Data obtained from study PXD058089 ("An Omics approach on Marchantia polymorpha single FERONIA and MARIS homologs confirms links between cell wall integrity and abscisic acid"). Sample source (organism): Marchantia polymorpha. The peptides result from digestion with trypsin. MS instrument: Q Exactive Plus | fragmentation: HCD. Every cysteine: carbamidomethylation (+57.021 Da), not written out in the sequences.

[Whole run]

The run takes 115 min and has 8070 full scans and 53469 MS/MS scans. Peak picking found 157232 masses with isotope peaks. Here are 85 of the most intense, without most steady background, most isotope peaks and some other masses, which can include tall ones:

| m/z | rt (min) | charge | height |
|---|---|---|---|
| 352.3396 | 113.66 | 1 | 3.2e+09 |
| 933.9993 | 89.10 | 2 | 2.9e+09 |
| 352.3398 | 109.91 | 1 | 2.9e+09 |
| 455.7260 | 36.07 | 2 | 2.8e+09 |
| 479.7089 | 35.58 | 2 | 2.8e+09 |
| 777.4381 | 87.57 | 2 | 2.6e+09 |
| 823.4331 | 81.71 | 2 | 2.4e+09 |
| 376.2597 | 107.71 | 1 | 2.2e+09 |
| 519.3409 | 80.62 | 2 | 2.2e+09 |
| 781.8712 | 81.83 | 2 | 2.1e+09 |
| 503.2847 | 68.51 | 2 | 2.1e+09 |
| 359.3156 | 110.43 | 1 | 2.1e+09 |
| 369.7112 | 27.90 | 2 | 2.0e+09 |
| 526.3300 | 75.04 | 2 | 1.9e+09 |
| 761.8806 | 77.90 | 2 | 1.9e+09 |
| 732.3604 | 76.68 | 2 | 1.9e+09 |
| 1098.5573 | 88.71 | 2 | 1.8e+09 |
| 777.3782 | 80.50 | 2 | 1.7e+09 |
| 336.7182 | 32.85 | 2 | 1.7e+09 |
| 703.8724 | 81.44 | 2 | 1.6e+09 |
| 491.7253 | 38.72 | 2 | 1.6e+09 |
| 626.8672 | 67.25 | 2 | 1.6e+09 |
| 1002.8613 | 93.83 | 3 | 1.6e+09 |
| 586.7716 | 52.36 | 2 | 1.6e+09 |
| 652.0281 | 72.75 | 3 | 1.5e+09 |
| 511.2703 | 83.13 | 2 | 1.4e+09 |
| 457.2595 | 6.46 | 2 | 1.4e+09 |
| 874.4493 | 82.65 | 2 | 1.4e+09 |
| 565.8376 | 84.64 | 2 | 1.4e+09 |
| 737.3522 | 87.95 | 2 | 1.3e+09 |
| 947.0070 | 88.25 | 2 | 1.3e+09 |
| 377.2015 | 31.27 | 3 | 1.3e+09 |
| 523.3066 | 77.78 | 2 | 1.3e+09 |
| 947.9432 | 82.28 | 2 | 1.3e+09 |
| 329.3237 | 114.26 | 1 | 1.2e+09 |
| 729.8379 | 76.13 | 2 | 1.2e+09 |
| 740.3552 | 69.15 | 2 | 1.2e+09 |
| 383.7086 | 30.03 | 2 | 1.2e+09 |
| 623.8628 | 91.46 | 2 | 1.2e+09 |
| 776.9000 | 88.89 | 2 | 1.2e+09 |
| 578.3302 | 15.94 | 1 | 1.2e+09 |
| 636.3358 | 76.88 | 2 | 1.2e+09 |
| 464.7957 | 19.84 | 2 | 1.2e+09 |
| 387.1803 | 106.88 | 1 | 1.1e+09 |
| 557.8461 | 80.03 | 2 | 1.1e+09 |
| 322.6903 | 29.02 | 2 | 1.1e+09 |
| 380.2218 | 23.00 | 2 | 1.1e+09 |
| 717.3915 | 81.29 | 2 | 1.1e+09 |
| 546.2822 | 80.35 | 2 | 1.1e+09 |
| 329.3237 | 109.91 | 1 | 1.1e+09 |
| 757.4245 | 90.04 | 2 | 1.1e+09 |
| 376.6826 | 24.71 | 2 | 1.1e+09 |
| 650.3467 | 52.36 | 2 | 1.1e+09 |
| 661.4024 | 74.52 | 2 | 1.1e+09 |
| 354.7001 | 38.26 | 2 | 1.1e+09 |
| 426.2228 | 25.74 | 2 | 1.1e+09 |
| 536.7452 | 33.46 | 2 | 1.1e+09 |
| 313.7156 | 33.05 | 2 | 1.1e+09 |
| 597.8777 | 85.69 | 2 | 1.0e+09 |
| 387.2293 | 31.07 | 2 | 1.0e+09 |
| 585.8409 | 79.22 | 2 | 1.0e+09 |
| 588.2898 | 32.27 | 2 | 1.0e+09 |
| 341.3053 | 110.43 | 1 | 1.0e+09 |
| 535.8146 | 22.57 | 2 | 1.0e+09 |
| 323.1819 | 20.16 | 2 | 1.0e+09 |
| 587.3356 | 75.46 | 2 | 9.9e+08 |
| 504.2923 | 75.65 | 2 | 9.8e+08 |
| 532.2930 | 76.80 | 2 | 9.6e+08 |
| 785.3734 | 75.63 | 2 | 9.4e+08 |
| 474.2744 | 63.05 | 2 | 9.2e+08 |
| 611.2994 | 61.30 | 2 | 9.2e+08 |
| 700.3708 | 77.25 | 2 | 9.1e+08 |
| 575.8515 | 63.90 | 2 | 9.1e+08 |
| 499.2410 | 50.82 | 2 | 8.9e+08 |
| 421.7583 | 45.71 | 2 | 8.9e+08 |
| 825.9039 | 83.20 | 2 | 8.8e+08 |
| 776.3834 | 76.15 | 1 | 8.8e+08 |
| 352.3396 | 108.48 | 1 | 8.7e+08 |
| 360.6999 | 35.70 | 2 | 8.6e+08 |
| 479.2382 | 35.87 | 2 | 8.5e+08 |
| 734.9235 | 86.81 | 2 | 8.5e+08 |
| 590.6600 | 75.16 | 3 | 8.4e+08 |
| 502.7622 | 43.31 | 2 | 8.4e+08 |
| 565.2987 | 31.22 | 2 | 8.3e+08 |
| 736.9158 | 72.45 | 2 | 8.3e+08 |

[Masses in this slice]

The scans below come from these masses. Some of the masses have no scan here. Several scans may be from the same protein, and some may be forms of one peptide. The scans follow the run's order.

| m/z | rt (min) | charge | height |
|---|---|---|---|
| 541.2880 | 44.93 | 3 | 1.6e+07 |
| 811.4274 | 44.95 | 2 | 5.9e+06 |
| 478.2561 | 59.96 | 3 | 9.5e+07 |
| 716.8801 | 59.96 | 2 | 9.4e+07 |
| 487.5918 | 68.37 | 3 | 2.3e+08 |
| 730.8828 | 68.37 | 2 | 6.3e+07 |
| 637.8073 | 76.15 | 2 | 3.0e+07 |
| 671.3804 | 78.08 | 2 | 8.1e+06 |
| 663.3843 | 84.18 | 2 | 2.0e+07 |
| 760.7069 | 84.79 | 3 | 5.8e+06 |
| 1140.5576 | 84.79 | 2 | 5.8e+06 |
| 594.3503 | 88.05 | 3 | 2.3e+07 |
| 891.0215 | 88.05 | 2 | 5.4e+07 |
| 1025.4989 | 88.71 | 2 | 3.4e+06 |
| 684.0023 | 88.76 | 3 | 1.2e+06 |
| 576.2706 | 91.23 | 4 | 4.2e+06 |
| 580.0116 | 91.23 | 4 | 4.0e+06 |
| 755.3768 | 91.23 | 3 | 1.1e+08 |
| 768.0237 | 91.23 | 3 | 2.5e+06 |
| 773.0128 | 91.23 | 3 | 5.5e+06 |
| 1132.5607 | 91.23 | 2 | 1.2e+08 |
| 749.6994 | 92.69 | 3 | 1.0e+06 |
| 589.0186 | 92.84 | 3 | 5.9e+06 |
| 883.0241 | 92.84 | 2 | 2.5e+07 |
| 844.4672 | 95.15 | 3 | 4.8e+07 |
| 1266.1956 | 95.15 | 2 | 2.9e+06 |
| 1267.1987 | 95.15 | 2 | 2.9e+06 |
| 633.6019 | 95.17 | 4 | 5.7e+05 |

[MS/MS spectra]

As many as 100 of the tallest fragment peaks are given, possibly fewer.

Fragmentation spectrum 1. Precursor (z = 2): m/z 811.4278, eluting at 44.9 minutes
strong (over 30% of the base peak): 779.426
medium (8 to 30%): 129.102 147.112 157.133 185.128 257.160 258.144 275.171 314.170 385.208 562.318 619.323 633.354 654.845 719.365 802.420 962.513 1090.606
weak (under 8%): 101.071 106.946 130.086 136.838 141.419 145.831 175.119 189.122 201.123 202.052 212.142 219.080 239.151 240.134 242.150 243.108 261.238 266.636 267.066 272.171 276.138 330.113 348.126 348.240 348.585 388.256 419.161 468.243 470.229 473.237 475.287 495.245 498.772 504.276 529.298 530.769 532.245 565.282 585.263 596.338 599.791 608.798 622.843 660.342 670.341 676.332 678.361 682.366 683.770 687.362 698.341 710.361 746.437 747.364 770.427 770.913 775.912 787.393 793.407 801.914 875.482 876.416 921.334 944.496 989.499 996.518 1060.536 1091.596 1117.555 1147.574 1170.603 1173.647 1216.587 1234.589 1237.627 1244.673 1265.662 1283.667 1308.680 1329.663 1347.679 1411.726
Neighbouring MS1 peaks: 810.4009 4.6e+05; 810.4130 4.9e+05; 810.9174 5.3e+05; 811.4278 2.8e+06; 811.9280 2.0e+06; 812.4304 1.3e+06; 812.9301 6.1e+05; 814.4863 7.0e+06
Assignments: 101.071 = immonium Q, 129.102 = y1-H2O, 130.086 = y1-NH3, 147.112 = y1, 157.133 = a2, 185.128 = b2, 201.123 = SI internal, 219.080 = AM[+15.9949] internal, 242.150 = IQ internal, 257.160 = y2-H2O, 258.144 = y2-NH3, 275.171 = y2, 276.138 = M[+15.9949]K internal, 314.170 = b3, 385.208 = b4, 388.256 = y3, 468.243 = b5-CH4SO, 475.287 = y4, 495.245 = b9^2, 530.769 = b10^2, 532.245 = b5, 562.318 = y5, 565.282 = b11-H2O^2, 596.338 = b6-CH4SO, 608.798 = b12-H2O^2, 619.323 = y11^2, 622.843 = y12-CH4SO^2, 633.354 = y6, 654.845 = y12^2, 660.342 = b6, 687.362 = y13-CH4SO^2, 710.361 = y13-H2O^2, 719.365 = y13^2, 746.437 = y7, 747.364 = b7, 775.912 = y14^2, 779.426 = parent-CH4SO^2, 802.420 = parent-H2O^2, 875.482 = y8, 876.416 = b8, 944.496 = y9-H2O, 962.513 = y9, 989.499 = b9, 1060.536 = b10, 1090.606 = y10, 1147.574 = b11, 1170.603 = b12-CH4SO, 1173.647 = y11-CH4SO, 1216.587 = b12-H2O, 1234.589 = b12, 1244.673 = y12-CH4SO, 1308.680 = y12, 1329.663 = b13-H2O, 1347.679 = b13
Putative peptide: ALEAM[+15.9949]KSELASSIQK
Confidence: high, 99%
Close rivals: n/a
Protein: Malate dehydrogenase (AXG93_4905s1040, A0A176VHL4)

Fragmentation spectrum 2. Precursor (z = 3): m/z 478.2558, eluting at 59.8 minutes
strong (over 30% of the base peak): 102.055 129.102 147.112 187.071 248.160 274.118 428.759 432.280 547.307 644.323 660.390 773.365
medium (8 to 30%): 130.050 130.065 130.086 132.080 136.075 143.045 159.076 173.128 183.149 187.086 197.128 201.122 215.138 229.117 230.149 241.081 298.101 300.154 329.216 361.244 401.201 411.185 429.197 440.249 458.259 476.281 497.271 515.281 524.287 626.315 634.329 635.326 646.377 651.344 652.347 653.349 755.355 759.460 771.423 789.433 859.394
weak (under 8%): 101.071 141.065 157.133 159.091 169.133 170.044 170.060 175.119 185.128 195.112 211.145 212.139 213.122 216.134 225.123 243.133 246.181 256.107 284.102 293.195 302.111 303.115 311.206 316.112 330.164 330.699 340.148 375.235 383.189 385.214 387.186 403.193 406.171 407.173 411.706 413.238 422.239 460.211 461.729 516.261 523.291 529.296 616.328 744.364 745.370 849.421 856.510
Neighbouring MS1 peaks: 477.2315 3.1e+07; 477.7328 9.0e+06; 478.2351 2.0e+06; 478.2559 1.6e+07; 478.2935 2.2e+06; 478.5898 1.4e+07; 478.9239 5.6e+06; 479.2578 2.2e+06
Assignments: 102.055 = immonium E, 129.102 = y1-H2O, 130.086 = y1-NH3, 147.112 = y1, 157.133 = AL-CO internal, 159.076 = EG-CO internal, 173.128 = SL-CO internal, 185.128 = AL internal, 187.071 = EG internal, 197.128 = LT-H2O internal, 201.122 = SL internal, 215.138 = LT internal, 216.134 = b2, 225.123 = LE-H2O internal, 229.117 = LD internal, 230.149 = y2-H2O, 243.133 = LE internal, 248.160 = y2, 298.101 = EGE-H2O internal, 300.154 = LEG internal, 311.206 = b3-H2O, 316.112 = EGE internal, 329.216 = b3, 330.164 = SLE internal, 330.699 = y6^2, 361.244 = y3, 387.186 = b7^2, 401.201 = DALT internal, 413.238 = LDAL internal, 429.197 = LEGE internal, 432.280 = y4, 440.249 = b4-H2O, 458.259 = b4, 497.271 = b5-H2O, 515.281 = b5, 529.296 = y5-H2O, 547.307 = y5, 616.328 = a6, 626.315 = b6-H2O, 644.323 = b6, 660.390 = y6, 745.370 = a7, 755.355 = b7-H2O, 771.423 = y7-H2O, 773.365 = b7, 789.433 = y7
Putative peptide: KSLEGEELDALTK
Confidence: high, 99%
Close rivals: n/a
Protein: Malate dehydrogenase (AXG93_4905s1040, A0A176VHL4)

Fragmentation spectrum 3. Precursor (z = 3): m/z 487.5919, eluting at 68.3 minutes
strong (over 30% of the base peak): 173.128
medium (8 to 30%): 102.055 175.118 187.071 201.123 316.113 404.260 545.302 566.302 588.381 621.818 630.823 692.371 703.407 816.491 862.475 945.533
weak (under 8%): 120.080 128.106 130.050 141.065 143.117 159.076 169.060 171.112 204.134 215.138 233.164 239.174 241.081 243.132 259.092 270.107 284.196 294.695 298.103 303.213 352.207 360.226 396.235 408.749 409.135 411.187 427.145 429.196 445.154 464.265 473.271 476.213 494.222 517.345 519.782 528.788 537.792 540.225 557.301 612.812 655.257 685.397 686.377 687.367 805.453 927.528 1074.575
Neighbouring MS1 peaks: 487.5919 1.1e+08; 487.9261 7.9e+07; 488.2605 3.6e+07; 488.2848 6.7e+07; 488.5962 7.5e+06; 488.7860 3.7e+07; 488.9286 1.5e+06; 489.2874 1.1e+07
Assignments: 102.055 = immonium E, 159.076 = EG-CO internal, 169.060 = EG-H2O internal, 173.128 = a2, 175.118 = y1, 187.071 = EG internal, 201.123 = b2, 215.138 = LT internal, 241.081 = EE-H2O internal, 243.132 = LE internal, 259.092 = EE internal, 294.695 = y5^2, 298.103 = EGE-H2O internal, 303.213 = y2, 316.113 = EGE internal, 352.207 = y6^2, 404.260 = y3, 408.749 = y7^2, 429.196 = LEGE internal, 445.154 = EGEE internal, 464.265 = y8-H2O^2, 473.271 = y8^2, 517.345 = y4, 528.788 = y9-H2O^2, 537.792 = y9^2, 557.301 = y10-H2O^2, 566.302 = y10^2, 588.381 = y5, 621.818 = y11-H2O^2, 630.823 = y11^2, 685.397 = y6-H2O, 686.377 = y6-NH3, 687.367 = y12^2, 703.407 = y6, 816.491 = y7, 927.528 = y8-H2O, 945.533 = y8, 1074.575 = y9
Putative peptide: SLEGEELDALTKR
Confidence: high, 99%
Close rivals: n/a
Protein: Malate dehydrogenase (AXG93_4905s1040, A0A176VHL4)

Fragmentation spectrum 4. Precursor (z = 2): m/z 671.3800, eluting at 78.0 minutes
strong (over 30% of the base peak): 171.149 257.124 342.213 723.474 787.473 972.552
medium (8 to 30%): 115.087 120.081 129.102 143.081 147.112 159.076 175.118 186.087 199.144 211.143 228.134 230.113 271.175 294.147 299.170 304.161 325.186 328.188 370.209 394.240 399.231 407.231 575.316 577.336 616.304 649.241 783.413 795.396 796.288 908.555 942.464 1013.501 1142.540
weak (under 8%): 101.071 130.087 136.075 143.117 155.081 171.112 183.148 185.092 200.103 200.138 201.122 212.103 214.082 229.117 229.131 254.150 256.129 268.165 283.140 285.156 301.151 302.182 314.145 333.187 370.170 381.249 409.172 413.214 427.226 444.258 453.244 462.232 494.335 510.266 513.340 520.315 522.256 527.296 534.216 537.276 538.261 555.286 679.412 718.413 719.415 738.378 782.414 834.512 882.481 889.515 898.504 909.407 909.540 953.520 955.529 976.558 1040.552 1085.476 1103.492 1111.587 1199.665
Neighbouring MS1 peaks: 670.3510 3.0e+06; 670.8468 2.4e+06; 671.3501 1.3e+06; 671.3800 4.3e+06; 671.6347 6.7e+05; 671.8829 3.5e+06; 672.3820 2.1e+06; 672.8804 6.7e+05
Assignments: 101.071 = immonium Q, 115.087 = a2, 129.102 = y1-H2O, 130.087 = y1-NH3, 143.081 = b2, 147.112 = y1, 186.087 = AGG internal, 200.103 = b3, 228.134 = GGI internal, 257.124 = b4, 268.165 = PLG internal, 283.140 = GQP internal, 285.156 = GGIG internal, 294.147 = y2, 299.170 = IGQ internal, 342.213 = a5, 370.209 = b5, 381.249 = PLGL internal, 394.240 = y7^2, 407.231 = y3, 427.226 = b6, 494.335 = PLGLL internal, 513.340 = y5-CH4SO, 520.315 = y4, 527.296 = a7, 537.276 = b7-H2O, 538.261 = b7-NH3, 555.286 = b7, 577.336 = y5, 723.474 = y7-CH4SO, 787.473 = y7, 898.504 = y8-NH3, 908.555 = y9-CH4SO, 955.529 = y9-NH3, 972.552 = y9
Putative peptide: AAGGIGQPLGLLM[+15.9949]K
Confidence: high, 99%
Close rivals: n/a
Protein: Malate dehydrogenase (AXG93_4905s1040, A0A176VHL4)

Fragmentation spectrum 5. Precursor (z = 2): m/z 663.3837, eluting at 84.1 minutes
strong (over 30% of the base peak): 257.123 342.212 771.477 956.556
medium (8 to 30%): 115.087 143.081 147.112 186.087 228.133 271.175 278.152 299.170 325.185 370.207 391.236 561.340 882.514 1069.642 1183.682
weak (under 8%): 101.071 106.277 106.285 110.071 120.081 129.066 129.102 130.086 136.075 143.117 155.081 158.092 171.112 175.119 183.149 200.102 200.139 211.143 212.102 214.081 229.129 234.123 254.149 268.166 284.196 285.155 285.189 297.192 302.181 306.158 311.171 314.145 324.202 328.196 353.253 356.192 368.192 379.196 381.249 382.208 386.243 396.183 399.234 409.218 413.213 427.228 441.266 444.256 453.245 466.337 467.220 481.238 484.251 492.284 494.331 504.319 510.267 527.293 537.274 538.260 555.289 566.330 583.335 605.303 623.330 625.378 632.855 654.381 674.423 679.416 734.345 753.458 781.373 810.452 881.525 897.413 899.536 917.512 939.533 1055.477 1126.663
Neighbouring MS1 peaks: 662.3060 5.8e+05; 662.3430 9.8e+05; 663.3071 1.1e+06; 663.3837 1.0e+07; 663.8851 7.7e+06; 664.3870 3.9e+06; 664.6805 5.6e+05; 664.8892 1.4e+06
Relative to scan 4, this peptide measures about 15.99 Da lighter. Recurring here: that scan's b2, b3, b4, b5, b6, b7 and y1. Moved by the same mass: that scan's y2 to 278.152, y3 to 391.236, y4 to 504.319, y5 to 561.340, y7 to 771.477.
Assignments: 101.071 = immonium Q, 115.087 = a2, 129.066 = AG internal, 129.102 = y1-H2O, 130.086 = y1-NH3, 143.081 = b2, 143.117 = GI-CO internal, 147.112 = y1, 158.092 = GQ-CO internal, 171.112 = GI internal, 183.149 = PL-CO internal, 186.087 = GQ internal, 200.102 = b3, 211.143 = PL internal, 228.133 = GGI internal, 229.129 = a4, 257.123 = b4, 268.166 = PLG internal, 278.152 = y2, 284.196 = LGL internal, 285.155 = GGIG internal, 299.170 = IGQ internal, 342.212 = a5, 356.192 = GIGQ internal, 370.207 = b5, 381.249 = PLGL internal, 386.243 = y7^2, 391.236 = y3, 399.234 = a6, 409.218 = b6-H2O, 427.228 = b6, 494.331 = PLGLL internal, 504.319 = y4, 527.293 = a7, 537.274 = b7-H2O, 538.260 = b7-NH3, 555.289 = b7, 561.340 = y5, 654.381 = parent-H2O^2, 674.423 = y6, 771.477 = y7, 882.514 = y8-NH3, 899.536 = y8, 917.512 = b11-H2O, 939.533 = y9-NH3, 956.556 = y9, 1069.642 = y10, 1126.663 = y11, 1183.682 = y12
Putative peptide: AAGGIGQPLGLLMK
Confidence: high, 99%
Close rivals: n/a
Protein: Malate dehydrogenase (AXG93_4905s1040, A0A176VHL4)

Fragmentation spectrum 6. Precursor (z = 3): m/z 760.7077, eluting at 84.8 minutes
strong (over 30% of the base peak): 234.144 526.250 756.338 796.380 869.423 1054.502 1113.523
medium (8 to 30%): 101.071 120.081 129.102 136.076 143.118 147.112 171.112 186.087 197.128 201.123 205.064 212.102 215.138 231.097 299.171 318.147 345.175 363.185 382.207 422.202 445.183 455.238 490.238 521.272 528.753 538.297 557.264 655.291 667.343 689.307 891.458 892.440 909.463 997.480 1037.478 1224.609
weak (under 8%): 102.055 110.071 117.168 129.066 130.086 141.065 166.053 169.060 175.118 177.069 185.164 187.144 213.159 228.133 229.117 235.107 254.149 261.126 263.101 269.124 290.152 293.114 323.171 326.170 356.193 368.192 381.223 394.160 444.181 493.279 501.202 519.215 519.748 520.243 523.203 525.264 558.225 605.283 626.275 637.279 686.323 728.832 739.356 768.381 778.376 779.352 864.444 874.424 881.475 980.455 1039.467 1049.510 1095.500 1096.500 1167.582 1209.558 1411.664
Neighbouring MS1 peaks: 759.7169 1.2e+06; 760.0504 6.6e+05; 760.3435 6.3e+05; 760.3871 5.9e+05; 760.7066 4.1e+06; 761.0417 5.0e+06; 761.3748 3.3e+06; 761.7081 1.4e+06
Assignments: 101.071 = immonium Q, 102.055 = immonium E, 129.102 = y1-H2O, 130.086 = y1-NH3, 136.076 = immonium Y, 143.118 = a2, 147.112 = y1, 171.112 = b2, 177.069 = M[+15.9949]G-CO internal, 186.087 = GQ internal, 187.144 = IT-CO internal, 197.128 = IT-H2O internal, 201.123 = VE-CO internal, 205.064 = M[+15.9949]G internal, 212.102 = PN internal, 215.138 = IT internal, 228.133 = GLG internal, 229.117 = VE internal, 231.097 = TE internal, 234.144 = y2, 261.126 = IM[+15.9949] internal, 269.124 = GPN internal, 293.114 = EY internal, 299.171 = LGQ internal, 318.147 = IM[+15.9949]G internal, 345.175 = y3-H2O, 356.193 = GLGQ internal, 363.185 = y3, 368.192 = PNGV internal, 382.207 = b4, 394.160 = TEY internal, 422.202 = b5-NH3, 490.238 = y8-H2O^2, 521.272 = b6-NH3, 523.203 = TEYE internal, 526.250 = y4, 538.297 = b6, 626.275 = PNGVEE internal, 637.279 = y5-H2O, 655.291 = y5, 667.343 = b7, 686.323 = y12^2, 756.338 = y6, 768.381 = a8, 778.376 = b8-H2O, 779.352 = b8-NH3, 796.380 = b8, 869.423 = y7, 881.475 = a9, 891.458 = b9-H2O, 892.440 = b9-NH3, 909.463 = b9, 980.455 = y8-NH3, 997.480 = y8, 1037.478 = y9-NH3, 1039.467 = b10-NH3, 1054.502 = y9, 1096.500 = b11-NH3, 1113.523 = b11, 1167.582 = y10, 1224.609 = y11
Putative peptide: LGPNGVEEIM[+15.9949]GLGQITEYESK
Confidence: high, 99%
Close rivals: n/a
Protein: Malate dehydrogenase (AXG93_4905s1040, A0A176VHL4)

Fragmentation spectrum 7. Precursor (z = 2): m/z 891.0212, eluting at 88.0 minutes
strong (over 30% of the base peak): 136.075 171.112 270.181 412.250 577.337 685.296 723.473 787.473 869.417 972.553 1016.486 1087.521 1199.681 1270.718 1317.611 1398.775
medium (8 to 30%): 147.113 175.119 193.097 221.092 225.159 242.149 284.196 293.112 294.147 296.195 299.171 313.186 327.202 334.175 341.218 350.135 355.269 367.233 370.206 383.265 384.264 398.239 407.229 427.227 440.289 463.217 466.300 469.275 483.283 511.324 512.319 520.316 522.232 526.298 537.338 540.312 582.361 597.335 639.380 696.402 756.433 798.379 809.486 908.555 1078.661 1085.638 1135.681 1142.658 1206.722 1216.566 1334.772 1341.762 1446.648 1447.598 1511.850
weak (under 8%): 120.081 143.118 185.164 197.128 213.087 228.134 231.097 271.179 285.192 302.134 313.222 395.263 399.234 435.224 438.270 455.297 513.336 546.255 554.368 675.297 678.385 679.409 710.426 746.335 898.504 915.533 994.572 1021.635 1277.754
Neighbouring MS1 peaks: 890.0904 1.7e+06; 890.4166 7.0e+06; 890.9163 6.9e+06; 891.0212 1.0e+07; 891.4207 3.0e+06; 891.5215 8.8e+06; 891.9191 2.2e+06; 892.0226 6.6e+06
Against scan 4, this peptide measures about 439.28 Da heavier. The peaks in common include scan 4's y1, y2, y3, y4, y5, y7 and y9. Shifted by that mass: scan 4's b2 to 582.361 (b7 here), b3 to 639.380 (b8 here), b4 to 696.402 (b9 here), b5 to 809.486 (b10 here), b7 to 994.572 (b12 here).
Assignments: 143.118 = a2, 147.113 = y1, 171.112 = b2, 228.134 = GGI internal, 242.149 = LGA internal, 270.181 = b3, 284.196 = AVL internal, 294.147 = y2, 299.171 = IGQ internal, 313.186 = LGAA internal, 341.218 = AVLG internal, 355.269 = a4, 383.265 = b4, 407.229 = y3, 440.289 = b5, 511.324 = b6, 513.336 = y5-CH4SO, 520.316 = y4, 554.368 = a7, 577.337 = y5, 582.361 = b7, 639.380 = b8, 696.402 = b9, 723.473 = y7-CH4SO, 756.433 = y16^2, 787.473 = y7, 809.486 = b10, 898.504 = y8-NH3, 908.555 = y9-CH4SO, 915.533 = y8, 972.553 = y9, 994.572 = b12, 1021.635 = y10-CH4SO, 1078.661 = y11-CH4SO, 1085.638 = y10, 1135.681 = y12-CH4SO, 1142.658 = y11, 1199.681 = y12, 1206.722 = y13-CH4SO, 1270.718 = y13, 1277.754 = y14-CH4SO, 1334.772 = y15-CH4SO, 1341.762 = y14, 1398.775 = y15, 1511.850 = y16
Putative peptide: VAVLGAAGGIGQPLGLLM[+15.9949]K
Confidence: high, 99%
Close rivals: n/a
Protein: Malate dehydrogenase (AXG93_4905s1040, A0A176VHL4)
Likely also present: LGYETEAFAIYDTMR (2+), giving 175.119 = y1, 334.175 = b3, 463.217 = b4, 522.232 = y4, 685.296 = y5, 798.379 = y6, 869.417 = y7, 1016.486 = y8, 1087.521 = y9, 1216.566 = y10, 1317.611 = y11, 1446.648 = y12

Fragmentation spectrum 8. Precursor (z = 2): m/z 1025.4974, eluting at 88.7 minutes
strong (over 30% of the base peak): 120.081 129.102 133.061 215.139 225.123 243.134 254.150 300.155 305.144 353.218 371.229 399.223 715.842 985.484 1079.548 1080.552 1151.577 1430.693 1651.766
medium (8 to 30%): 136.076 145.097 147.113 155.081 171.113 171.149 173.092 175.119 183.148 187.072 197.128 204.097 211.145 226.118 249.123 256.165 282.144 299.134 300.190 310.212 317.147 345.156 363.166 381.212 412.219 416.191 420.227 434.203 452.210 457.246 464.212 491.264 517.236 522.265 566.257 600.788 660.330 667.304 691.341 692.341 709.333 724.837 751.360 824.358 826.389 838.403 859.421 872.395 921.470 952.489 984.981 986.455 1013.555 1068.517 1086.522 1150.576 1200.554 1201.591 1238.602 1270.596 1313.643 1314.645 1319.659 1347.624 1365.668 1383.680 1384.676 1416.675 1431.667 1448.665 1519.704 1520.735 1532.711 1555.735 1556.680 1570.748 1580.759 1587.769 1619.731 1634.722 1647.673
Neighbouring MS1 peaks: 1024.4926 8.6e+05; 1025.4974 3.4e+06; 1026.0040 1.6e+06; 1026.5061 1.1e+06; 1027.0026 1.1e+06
Assignments: 120.081 = immonium F, 129.102 = y1-H2O, 136.076 = immonium Y, 147.113 = y1, 299.134 = b4-H2O, 317.147 = b4, 412.219 = b5-H2O, 420.227 = y3, 491.264 = y4, 691.341 = y6, 692.341 = y6 iso1, 838.403 = y7, 1079.548 = y10, 1080.552 = y10 iso1, 1150.576 = y11, 1151.577 = y11 iso1, 1313.643 = y12, 1314.645 = y12 iso1, 1384.676 = y13
Putative peptide: GSATLSM[+15.9949]AYAGALFAEACLK isolated at M+2
Confidence: fairly high, 90%
Close rivals: n/a
Protein: Malate dehydrogenase (AXG93_4905s1040, A0A176VHL4)

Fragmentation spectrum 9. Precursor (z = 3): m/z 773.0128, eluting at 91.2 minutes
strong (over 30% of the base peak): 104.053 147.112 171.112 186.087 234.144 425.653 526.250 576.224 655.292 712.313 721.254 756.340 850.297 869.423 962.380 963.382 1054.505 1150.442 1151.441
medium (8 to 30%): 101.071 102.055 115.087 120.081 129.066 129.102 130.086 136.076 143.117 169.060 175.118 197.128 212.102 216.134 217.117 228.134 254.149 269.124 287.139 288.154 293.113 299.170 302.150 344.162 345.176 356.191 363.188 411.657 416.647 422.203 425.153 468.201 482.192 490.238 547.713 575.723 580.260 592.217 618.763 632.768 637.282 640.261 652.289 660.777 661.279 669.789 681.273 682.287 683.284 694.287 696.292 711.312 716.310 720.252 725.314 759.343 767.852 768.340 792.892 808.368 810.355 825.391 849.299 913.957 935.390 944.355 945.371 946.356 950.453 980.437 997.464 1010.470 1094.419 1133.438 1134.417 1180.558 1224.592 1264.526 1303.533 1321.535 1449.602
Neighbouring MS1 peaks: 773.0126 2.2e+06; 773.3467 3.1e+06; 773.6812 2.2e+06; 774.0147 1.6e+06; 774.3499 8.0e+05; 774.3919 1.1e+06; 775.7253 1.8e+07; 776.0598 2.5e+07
Compared with scan 6, the neutral mass is about 36.92 Da heavier. Shared peaks include scan 6's y1, y2, y3, y4, y5, y6, y7 and y9. Moved by the same mass: scan 6's b11 to 1150.442.
Assignments: 101.071 = immonium Q, 102.055 = immonium E, 104.053 = immonium M, 129.102 = y1-H2O, 130.086 = y1-NH3, 136.076 = immonium Y, 143.117 = a2, 147.112 = y1, 171.112 = b2, 216.134 = y2-H2O, 217.117 = y2-NH3, 228.134 = GLG internal, 234.144 = y2, 269.124 = GPN internal, 299.170 = LGQ internal, 302.150 = IMG internal, 345.176 = y3-H2O, 356.191 = GLGQ internal, 363.188 = y3, 422.203 = b5-NH3, 490.238 = y8-H2O^2, 526.250 = y4, 637.282 = y5-H2O, 655.292 = y5, 716.310 = y19^3, 720.252 = b7, 756.340 = y6, 849.299 = b8, 869.423 = y7, 944.355 = b9-H2O, 962.380 = b9, 1054.505 = y9, 1150.442 = b11, 1303.533 = b13-NH3
Putative peptide: LGPNGVEEIMGLGQITEYESK, carrying an iron(III) ion in place of three protons (+52.911 Da) at an undetermined site
Confidence: fairly high, 90%
Close rivals: n/a
Protein: Malate dehydrogenase (AXG93_4905s1040, A0A176VHL4)

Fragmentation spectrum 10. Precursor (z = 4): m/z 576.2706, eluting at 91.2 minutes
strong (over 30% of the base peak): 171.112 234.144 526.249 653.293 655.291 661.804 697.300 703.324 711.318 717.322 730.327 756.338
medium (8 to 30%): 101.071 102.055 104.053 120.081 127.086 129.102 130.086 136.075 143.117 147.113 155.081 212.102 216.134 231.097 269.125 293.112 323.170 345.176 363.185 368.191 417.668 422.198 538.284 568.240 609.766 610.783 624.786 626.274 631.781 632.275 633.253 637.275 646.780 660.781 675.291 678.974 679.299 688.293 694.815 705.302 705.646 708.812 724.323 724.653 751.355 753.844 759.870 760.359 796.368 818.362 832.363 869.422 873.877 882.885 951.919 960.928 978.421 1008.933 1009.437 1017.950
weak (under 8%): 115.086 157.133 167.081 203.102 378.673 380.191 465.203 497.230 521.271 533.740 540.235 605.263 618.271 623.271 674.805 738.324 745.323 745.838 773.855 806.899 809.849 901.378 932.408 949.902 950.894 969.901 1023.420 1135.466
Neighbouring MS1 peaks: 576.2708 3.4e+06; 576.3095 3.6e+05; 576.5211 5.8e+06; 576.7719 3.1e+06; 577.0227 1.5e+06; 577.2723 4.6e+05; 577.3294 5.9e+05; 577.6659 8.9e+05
Assignments: none
Putative peptide: unidentified

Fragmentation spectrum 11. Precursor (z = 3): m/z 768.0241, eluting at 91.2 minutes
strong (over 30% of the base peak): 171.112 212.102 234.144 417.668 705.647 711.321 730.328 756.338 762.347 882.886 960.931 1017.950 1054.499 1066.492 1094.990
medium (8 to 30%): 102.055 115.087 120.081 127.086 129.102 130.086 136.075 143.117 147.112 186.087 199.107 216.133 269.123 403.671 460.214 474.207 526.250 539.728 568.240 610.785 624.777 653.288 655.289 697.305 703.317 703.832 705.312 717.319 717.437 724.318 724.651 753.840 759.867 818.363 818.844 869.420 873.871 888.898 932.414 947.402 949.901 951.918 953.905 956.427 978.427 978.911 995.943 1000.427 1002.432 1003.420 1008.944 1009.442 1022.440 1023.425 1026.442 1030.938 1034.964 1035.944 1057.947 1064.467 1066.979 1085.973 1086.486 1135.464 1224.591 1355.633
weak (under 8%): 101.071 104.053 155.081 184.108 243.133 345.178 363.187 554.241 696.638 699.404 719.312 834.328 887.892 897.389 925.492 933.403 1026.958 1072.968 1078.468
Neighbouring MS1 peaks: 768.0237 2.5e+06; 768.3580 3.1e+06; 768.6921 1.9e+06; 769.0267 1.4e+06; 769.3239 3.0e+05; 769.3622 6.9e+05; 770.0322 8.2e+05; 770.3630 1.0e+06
Compared with scan 9, this peptide measures about 14.97 Da lighter. The peaks in common include scan 9's y1, y2, y3, y4, y5, y6, y7 and y9. Shifted by that mass, divided by the ion's charge: that scan's b8 to 834.328, b9 to 947.402, b11 to 1135.464, y19^3 to 711.321.
Assignments: 101.071 = immonium Q, 102.055 = immonium E, 104.053 = immonium M, 127.086 = GP-CO internal, 129.102 = y1-H2O, 130.086 = y1-NH3, 136.075 = immonium Y, 143.117 = a2, 147.112 = y1, 155.081 = GP internal, 171.112 = b2, 184.108 = PN-CO internal, 186.087 = GQ internal, 212.102 = PN internal, 216.133 = y2-H2O, 234.144 = y2, 269.123 = GPN internal, 345.178 = y3-H2O, 363.187 = y3, 526.250 = y4, 655.289 = y5, 711.321 = y19^3, 730.328 = y20^3, 756.338 = y6, 762.347 = parent-NH3^3, 818.363 = y14^2, 834.328 = b8, 869.420 = y7, 873.871 = y15-H2O^2, 882.886 = y15^2, 932.414 = y16^2, 947.402 = b9, 951.918 = y17-H2O^2, 960.931 = y17^2, 1008.944 = y18-H2O^2, 1009.442 = y18-NH3^2, 1017.950 = y18^2, 1054.499 = y9, 1057.947 = y19-NH3^2, 1066.492 = y19^2, 1078.468 = b10, 1085.973 = y20-H2O^2, 1086.486 = y20-NH3^2, 1094.990 = y20^2, 1135.464 = b11, 1224.591 = y11, 1355.633 = y12
Putative peptide: LGPNGVEEIMGLGQITEYESK plus a calcium ion in place of two protons (+37.947 Da), site not determined
Confidence: fairly high, 90%
Close rivals: n/a
Protein: Malate dehydrogenase (AXG93_4905s1040, A0A176VHL4)

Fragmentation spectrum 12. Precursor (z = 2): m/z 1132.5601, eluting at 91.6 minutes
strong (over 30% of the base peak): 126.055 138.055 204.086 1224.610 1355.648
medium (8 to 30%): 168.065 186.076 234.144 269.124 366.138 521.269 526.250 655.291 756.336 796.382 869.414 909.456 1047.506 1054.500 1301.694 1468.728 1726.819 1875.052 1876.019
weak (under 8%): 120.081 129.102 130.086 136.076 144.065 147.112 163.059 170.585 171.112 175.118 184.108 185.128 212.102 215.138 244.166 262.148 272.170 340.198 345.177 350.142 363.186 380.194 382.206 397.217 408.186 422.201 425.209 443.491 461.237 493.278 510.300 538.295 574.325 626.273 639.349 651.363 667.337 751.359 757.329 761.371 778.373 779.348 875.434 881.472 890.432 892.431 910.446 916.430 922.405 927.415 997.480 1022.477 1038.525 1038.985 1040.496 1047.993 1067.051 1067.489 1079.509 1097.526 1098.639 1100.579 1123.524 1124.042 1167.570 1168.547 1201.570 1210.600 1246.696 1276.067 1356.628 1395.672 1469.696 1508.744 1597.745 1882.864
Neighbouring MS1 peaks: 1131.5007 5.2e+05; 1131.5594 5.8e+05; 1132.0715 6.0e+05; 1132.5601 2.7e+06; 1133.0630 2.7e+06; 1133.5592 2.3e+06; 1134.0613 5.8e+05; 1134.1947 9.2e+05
Against scan 6, this peptide measures about 16.00 Da lighter. The peaks in common include scan 6's y4, y5, y6, y7, y8, y9, y10 and y11. Moved by the same mass: that scan's b11 to 1097.526.
Assignments: 129.102 = y1-H2O, 130.086 = y1-NH3, 136.076 = immonium Y, 147.112 = y1, 171.112 = b2, 184.108 = PN-CO internal, 212.102 = PN internal, 215.138 = IT internal, 234.144 = y2, 269.124 = GPN internal, 345.177 = y3-H2O, 363.186 = y3, 382.206 = b4, 422.201 = b5-NH3, 510.300 = a6, 521.269 = b6-NH3, 526.250 = y4, 538.295 = b6, 626.273 = PNGVEE internal, 655.291 = y5, 667.337 = b7, 756.336 = y6, 778.373 = b8-H2O, 779.348 = b8-NH3, 796.382 = b8, 869.414 = y7, 881.472 = a9, 892.431 = b9-NH3, 909.456 = b9, 997.480 = y8, 1038.985 = y19-NH3^2, 1040.496 = b10, 1047.506 = y19^2, 1054.500 = y9, 1067.489 = y20-NH3^2, 1079.509 = b11-H2O, 1097.526 = b11, 1124.042 = parent-NH3^2, 1167.570 = y10, 1210.600 = b12, 1224.610 = y11, 1355.648 = y12, 1395.672 = b14, 1468.728 = y13, 1726.819 = y15
Putative peptide: LGPNGVEEIMGLGQITEYESK
Confidence: high, 99%
Close rivals: n/a
Protein: Malate dehydrogenase (AXG93_4905s1040, A0A176VHL4)

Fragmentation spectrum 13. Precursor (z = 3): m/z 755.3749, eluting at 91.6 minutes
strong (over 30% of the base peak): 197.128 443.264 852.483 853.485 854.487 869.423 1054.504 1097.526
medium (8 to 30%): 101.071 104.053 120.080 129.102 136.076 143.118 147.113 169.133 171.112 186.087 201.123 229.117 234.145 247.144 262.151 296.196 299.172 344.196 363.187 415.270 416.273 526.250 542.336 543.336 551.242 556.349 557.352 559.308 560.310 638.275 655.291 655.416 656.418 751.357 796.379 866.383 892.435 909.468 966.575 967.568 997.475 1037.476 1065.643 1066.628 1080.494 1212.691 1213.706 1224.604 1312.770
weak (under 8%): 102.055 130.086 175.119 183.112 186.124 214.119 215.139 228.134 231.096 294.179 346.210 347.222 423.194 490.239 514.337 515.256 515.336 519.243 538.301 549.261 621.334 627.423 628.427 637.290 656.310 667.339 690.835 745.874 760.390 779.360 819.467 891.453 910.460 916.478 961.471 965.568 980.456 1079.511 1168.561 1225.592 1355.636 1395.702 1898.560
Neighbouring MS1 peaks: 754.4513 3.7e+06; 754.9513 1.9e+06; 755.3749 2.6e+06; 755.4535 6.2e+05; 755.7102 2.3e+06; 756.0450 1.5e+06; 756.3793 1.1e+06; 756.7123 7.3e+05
The same neutral mass as scan 12, at another charge and at about the same time. The peaks in common include that scan's y3, y4, y5, y7, y8, y9, y11 and y12.
Assignments: 101.071 = immonium Q, 102.055 = immonium E, 104.053 = immonium M, 129.102 = y1-H2O, 130.086 = y1-NH3, 136.076 = immonium Y, 143.118 = a2, 147.113 = y1, 171.112 = b2, 228.134 = GLG internal, 234.145 = y2, 299.172 = LGQ internal, 363.187 = y3, 490.239 = y8-H2O^2, 519.243 = y9-NH3^2, 526.250 = y4, 538.301 = b6, 655.291 = y5, 667.339 = b7, 779.360 = b8-NH3, 796.379 = b8, 869.423 = y7, 891.453 = b9-H2O, 892.435 = b9-NH3, 909.468 = b9, 980.456 = y8-NH3, 997.475 = y8, 1037.476 = y9-NH3, 1054.504 = y9, 1079.511 = b11-H2O, 1080.494 = b11-NH3, 1097.526 = b11, 1224.604 = y11, 1355.636 = y12, 1395.702 = b14
Putative peptide: LGPNGVEEIMGLGQITEYESK
Confidence: high, 99%
Close rivals: n/a
Protein: Malate dehydrogenase (AXG93_4905s1040, A0A176VHL4)
Likely also present: VPVFVLPPVPDISK (2+), giving 197.128 = b2, 296.196 = b3, 443.264 = b4, 542.336 = b5, 559.308 = y5, 655.416 = b6, 852.483 = y8, 965.568 = y9

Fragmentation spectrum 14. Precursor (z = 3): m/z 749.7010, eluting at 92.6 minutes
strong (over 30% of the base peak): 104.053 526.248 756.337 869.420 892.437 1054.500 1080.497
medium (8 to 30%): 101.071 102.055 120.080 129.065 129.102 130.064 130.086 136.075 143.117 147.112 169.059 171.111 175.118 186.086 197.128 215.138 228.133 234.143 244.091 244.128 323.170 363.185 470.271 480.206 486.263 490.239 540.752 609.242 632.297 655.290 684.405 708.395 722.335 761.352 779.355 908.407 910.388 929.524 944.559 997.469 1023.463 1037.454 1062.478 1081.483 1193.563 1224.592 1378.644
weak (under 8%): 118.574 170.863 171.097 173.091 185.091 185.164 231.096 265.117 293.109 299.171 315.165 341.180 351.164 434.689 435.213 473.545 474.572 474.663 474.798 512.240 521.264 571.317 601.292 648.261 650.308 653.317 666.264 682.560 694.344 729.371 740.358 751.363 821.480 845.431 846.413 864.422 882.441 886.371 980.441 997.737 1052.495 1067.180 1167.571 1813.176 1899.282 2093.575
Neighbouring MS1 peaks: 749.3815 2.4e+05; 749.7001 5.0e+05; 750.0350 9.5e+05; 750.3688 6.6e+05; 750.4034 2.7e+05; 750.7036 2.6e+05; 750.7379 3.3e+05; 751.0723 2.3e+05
Relative to scan 13, this peptide measures about 17.02 Da lighter. Recurring here: scan 13's y2, y3, y4, y5, y7, y8, y9 and y11. Shifted by that mass: that scan's b7 to 650.308, b8 to 779.355, b9 to 892.437, b11 to 1080.497.
Assignments: 101.071 = immonium Q, 102.055 = immonium E, 104.053 = immonium M, 129.102 = y1-H2O, 130.086 = y1-NH3, 136.075 = immonium Y, 143.117 = a2, 147.112 = y1, 171.111 = b2, 173.091 = y3-H2O^2, 186.086 = GQ internal, 197.128 = IT-H2O internal, 215.138 = IT internal, 228.133 = GLG internal, 231.096 = TE internal, 234.143 = y2, 265.117 = EY-CO internal, 293.109 = EY internal, 299.171 = LGQ internal, 351.164 = PN[-17.0265]GV internal, 363.185 = y3, 435.213 = y7^2, 480.206 = PN[-17.0265]GVE internal, 490.239 = y8-H2O^2, 521.264 = b6, 526.248 = y4, 632.297 = b7-H2O, 650.308 = b7, 655.290 = y5, 756.337 = y6, 761.352 = b8-H2O, 779.355 = b8, 869.420 = y7, 892.437 = b9, 980.441 = y8-NH3, 997.469 = y8, 1023.463 = b10, 1052.495 = a11, 1054.500 = y9, 1062.478 = b11-H2O, 1080.497 = b11, 1167.571 = y10, 1193.563 = b12, 1224.592 = y11, 1378.644 = b14
Putative peptide: LGPN[-17.0265]GVEEIMGLGQITEYESK
Confidence: medium, 70%
Close rivals: n/a
Protein: Malate dehydrogenase (AXG93_4905s1040, A0A176VHL4), if the peptide is right

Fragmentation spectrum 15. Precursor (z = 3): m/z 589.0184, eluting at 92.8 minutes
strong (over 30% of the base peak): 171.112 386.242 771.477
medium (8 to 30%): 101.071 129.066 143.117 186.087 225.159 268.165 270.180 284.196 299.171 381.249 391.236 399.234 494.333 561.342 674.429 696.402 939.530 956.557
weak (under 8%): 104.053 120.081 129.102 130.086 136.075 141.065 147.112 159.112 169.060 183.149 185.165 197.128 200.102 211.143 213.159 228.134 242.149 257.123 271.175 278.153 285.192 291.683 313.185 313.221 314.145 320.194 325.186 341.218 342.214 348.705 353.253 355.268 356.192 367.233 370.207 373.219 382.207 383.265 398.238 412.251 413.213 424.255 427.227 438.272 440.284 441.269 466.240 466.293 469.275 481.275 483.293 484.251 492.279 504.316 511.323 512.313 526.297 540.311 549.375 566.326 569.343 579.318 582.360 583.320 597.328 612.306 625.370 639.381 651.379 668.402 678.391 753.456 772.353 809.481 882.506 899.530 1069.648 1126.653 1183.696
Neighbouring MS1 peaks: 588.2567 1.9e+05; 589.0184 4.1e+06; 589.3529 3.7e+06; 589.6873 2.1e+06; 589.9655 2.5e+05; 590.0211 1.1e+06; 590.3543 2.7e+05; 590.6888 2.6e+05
Against scan 7, this peptide measures about 15.99 Da lighter. Recurring here: scan 7's b4, b5, b6, b7, b8, b9, b10 and y1. Shifted by that mass: scan 7's y2 to 278.153, y3 to 391.236, y4 to 504.316, y5 to 561.342, y7 to 771.477.
Assignments: 101.071 = immonium Q, 104.053 = immonium M, 129.066 = GA internal, 129.102 = y1-H2O, 130.086 = y1-NH3, 143.117 = a2, 147.112 = y1, 171.112 = b2, 183.149 = PL-CO internal, 185.165 = VL-CO internal, 186.087 = GQ internal, 200.102 = GAA internal, 211.143 = PL internal, 213.159 = VL internal, 228.134 = GGI internal, 242.149 = LGA internal, 257.123 = GAAG internal, 268.165 = PLG internal, 270.180 = b3, 278.153 = y2, 284.196 = AVL internal, 299.171 = IGQ internal, 313.185 = LGAA internal, 341.218 = AVLG internal, 355.268 = a4, 356.192 = GIGQ internal, 381.249 = PLGL internal, 383.265 = b4, 386.242 = y7^2, 391.236 = y3, 440.284 = b5, 494.333 = PLGLL internal, 504.316 = y4, 511.323 = b6, 561.342 = y5, 582.360 = b7, 625.370 = PLGLLM internal, 639.381 = b8, 674.429 = y6, 678.391 = b9-H2O, 696.402 = b9, 771.477 = y7, 809.481 = b10, 882.506 = y8-NH3, 899.530 = y8, 939.530 = y9-NH3, 956.557 = y9, 1069.648 = y10, 1126.653 = y11
Putative peptide: VAVLGAAGGIGQPLGLLMK
Confidence: high, 99%
Close rivals: n/a
Protein: Malate dehydrogenase (AXG93_4905s1040, A0A176VHL4)

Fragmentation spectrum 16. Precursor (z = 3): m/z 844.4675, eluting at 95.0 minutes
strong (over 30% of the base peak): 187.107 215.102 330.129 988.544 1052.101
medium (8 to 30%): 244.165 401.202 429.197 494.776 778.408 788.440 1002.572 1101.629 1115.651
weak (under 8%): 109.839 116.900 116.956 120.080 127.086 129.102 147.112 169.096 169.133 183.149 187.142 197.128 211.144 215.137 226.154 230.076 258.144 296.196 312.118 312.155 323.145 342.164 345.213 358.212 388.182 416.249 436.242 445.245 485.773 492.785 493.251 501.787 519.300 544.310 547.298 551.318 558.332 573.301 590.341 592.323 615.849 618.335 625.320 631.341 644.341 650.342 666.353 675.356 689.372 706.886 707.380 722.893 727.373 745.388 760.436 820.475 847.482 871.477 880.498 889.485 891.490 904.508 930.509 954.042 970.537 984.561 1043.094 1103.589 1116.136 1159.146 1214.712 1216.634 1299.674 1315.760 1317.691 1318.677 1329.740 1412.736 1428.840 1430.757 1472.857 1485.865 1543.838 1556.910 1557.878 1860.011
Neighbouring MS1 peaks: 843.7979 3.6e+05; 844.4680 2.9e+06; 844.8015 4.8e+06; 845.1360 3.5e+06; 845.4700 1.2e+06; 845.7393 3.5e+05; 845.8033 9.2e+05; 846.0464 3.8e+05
Assignments: 120.080 = immonium F, 129.102 = y1-H2O, 147.112 = y1, 169.133 = VP-CO internal, 183.149 = LP-CO internal, 187.107 = a2, 187.142 = IT-CO internal, 197.128 = VP internal, 211.144 = LP internal, 215.102 = b2, 215.137 = IT internal, 226.154 = y2-H2O, 244.165 = y2, 296.196 = VPV internal, 312.118 = b3-H2O, 312.155 = DVP internal, 323.145 = GGHA internal, 330.129 = b3, 345.213 = y3, 358.212 = PLF internal, 388.182 = SQAT internal, 401.202 = a4, 416.249 = y4, 429.197 = b4, 445.245 = PLFS internal, 485.773 = y9-H2O^2, 494.776 = y9^2, 544.310 = y5, 547.298 = PVVGGH internal, 551.318 = y10^2, 573.301 = PLFSQ internal, 625.320 = b6, 631.341 = y6, 644.341 = PLFSQA internal, 650.342 = b14-H2O^2, 706.886 = b15-H2O^2, 778.408 = y7, 847.482 = y16^2, 891.490 = y8, 904.508 = y18^2, 954.042 = y19^2, 970.537 = y9-H2O, 988.544 = y9, 1043.094 = y21-H2O^2, 1052.101 = y21^2, 1101.629 = y10, 1159.146 = y23^2, 1214.712 = y11, 1216.634 = b13, 1299.674 = b14-H2O, 1315.760 = y12, 1428.840 = y13, 1430.757 = b15, 1485.865 = y14, 1543.838 = b16, 1556.910 = y15
Putative peptide: DVDVPVVGGHAGITILPLFSQATPK
Confidence: high, 99%
Close rivals: n/a
Protein: Malate dehydrogenase (AXG93_4905s1040, A0A176VHL4)

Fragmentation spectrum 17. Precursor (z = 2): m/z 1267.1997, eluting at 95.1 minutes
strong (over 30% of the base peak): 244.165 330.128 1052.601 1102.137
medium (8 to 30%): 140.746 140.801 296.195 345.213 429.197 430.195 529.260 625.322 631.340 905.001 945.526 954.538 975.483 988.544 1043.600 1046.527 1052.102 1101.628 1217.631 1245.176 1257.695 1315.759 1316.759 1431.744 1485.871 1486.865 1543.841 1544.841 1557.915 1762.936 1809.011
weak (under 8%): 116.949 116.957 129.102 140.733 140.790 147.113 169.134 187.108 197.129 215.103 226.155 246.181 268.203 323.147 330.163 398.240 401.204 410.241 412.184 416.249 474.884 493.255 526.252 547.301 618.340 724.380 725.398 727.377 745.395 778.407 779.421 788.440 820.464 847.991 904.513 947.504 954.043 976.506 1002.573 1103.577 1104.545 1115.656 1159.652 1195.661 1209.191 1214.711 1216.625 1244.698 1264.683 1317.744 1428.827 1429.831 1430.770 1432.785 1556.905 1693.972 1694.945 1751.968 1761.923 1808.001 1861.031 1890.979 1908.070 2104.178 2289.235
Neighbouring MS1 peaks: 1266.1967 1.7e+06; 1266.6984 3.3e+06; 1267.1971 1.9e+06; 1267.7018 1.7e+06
Assignments: 129.102 = y1-H2O, 147.113 = y1, 187.108 = a2, 215.103 = b2, 226.155 = y2-H2O, 244.165 = y2, 296.195 = VPV internal, 323.147 = GGHA internal, 330.128 = b3, 345.213 = y3, 398.240 = y4-H2O, 401.204 = a4, 410.241 = PVVGG internal, 416.249 = y4, 429.197 = b4, 526.252 = b5, 547.301 = PVVGGH internal, 625.322 = b6, 631.340 = y6, 724.380 = b7, 778.407 = y7, 904.513 = y18^2, 945.526 = y19-NH3^2, 954.043 = y19^2, 954.538 = y19^2 iso1, 975.483 = b10, 988.544 = y9, 1043.600 = y21-NH3^2, 1046.527 = b11, 1052.102 = y21^2, 1052.601 = y21^2 iso1, 1101.628 = y10, 1214.711 = y11, 1216.625 = b13, 1217.631 = b13 iso1, 1257.695 = parent-NH3^2, 1315.759 = y12, 1316.759 = y12 iso1, 1428.827 = y13, 1429.831 = y13 iso1, 1430.770 = b15, 1485.871 = y14, 1486.865 = y14 iso1, 1543.841 = b16, 1544.841 = b16 iso1, 1556.905 = y15, 1557.915 = y15 iso1, 1693.972 = y16, 1808.001 = y18, 1809.011 = y18 iso1
Putative peptide: DVDVPVVGGHAGITILPLFSQATPK isolated at M+2
Confidence: high, 99%
Close rivals: n/a
Protein: Malate dehydrogenase (AXG93_4905s1040, A0A176VHL4)

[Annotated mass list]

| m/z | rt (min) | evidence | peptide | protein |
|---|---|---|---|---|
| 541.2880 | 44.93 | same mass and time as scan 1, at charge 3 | ALEAM[+15.9949]KSELASSIQK | Malate dehydrogenase (A0A176VHL4) |
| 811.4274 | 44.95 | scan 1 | ALEAM[+15.9949]KSELASSIQK | Malate dehydrogenase (A0A176VHL4) |
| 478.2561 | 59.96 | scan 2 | KSLEGEELDALTK | Malate dehydrogenase (A0A176VHL4) |
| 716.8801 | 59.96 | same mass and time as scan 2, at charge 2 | KSLEGEELDALTK | Malate dehydrogenase (A0A176VHL4) |
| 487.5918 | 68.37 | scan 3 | SLEGEELDALTKR | Malate dehydrogenase (A0A176VHL4) |
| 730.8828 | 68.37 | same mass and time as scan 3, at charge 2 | SLEGEELDALTKR | Malate dehydrogenase (A0A176VHL4) |
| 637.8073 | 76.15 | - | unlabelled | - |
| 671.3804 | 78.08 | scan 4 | AAGGIGQPLGLLM[+15.9949]K | Malate dehydrogenase (A0A176VHL4) |
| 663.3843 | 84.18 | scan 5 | AAGGIGQPLGLLMK | Malate dehydrogenase (A0A176VHL4) |
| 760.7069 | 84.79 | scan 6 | LGPNGVEEIM[+15.9949]GLGQITEYESK | Malate dehydrogenase (A0A176VHL4) |
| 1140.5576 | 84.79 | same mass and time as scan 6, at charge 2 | LGPNGVEEIM[+15.9949]GLGQITEYESK | Malate dehydrogenase (A0A176VHL4) |
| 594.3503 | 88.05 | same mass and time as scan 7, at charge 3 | VAVLGAAGGIGQPLGLLM[+15.9949]K | Malate dehydrogenase (A0A176VHL4) |
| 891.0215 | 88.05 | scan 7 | VAVLGAAGGIGQPLGLLM[+15.9949]K | Malate dehydrogenase (A0A176VHL4) |
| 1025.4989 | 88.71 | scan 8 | GSATLSM[+15.9949]AYAGALFAEACLK isolated at M+2 | Malate dehydrogenase (A0A176VHL4) |
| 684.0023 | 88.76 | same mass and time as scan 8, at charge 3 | GSATLSM[+15.9949]AYAGALFAEACLK isolated at M+2 | Malate dehydrogenase (A0A176VHL4) |
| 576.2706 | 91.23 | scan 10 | unlabelled | - |
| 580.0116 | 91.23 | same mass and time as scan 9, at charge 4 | LGPNGVEEIMGLGQITEYESK with an iron(III) ion in place of three protons (+52.911 Da) (unlocalised) | Malate dehydrogenase (A0A176VHL4) |
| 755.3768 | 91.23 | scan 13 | LGPNGVEEIMGLGQITEYESK | Malate dehydrogenase (A0A176VHL4) |
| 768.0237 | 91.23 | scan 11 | LGPNGVEEIMGLGQITEYESK with a calcium ion in place of two protons (+37.947 Da); the site is not settled | Malate dehydrogenase (A0A176VHL4) |
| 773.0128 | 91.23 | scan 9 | LGPNGVEEIMGLGQITEYESK + an iron(III) ion in place of three protons (+52.911 Da) (site open) | Malate dehydrogenase (A0A176VHL4) |
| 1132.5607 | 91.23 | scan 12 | LGPNGVEEIMGLGQITEYESK | Malate dehydrogenase (A0A176VHL4) |
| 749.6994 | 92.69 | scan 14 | LGPN[-17.0265]GVEEIMGLGQITEYESK (uncertain) | Malate dehydrogenase (A0A176VHL4), if the peptide is right |
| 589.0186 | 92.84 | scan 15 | VAVLGAAGGIGQPLGLLMK | Malate dehydrogenase (A0A176VHL4) |
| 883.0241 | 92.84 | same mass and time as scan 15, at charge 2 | VAVLGAAGGIGQPLGLLMK | Malate dehydrogenase (A0A176VHL4) |
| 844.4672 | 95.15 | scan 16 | DVDVPVVGGHAGITILPLFSQATPK | Malate dehydrogenase (A0A176VHL4) |
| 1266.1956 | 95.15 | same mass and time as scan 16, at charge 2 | DVDVPVVGGHAGITILPLFSQATPK | Malate dehydrogenase (A0A176VHL4) |
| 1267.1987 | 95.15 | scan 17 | DVDVPVVGGHAGITILPLFSQATPK isolated at M+2 | Malate dehydrogenase (A0A176VHL4) |
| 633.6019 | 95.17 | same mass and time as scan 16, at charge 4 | DVDVPVVGGHAGITILPLFSQATPK | Malate dehydrogenase (A0A176VHL4) |

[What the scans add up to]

- Scans 1, 2, 3, 4, 5, 6, 7, 8, 9, 11, 12, 13, 15, 16 and 17: 8 peptides of Malate dehydrogenase (AXG93_4905s1040, A0A176VHL4). These scans cover residues 37-55, 201-239, 255-274 and 305-340 of its 348 residues. Scan 14 may belong here too.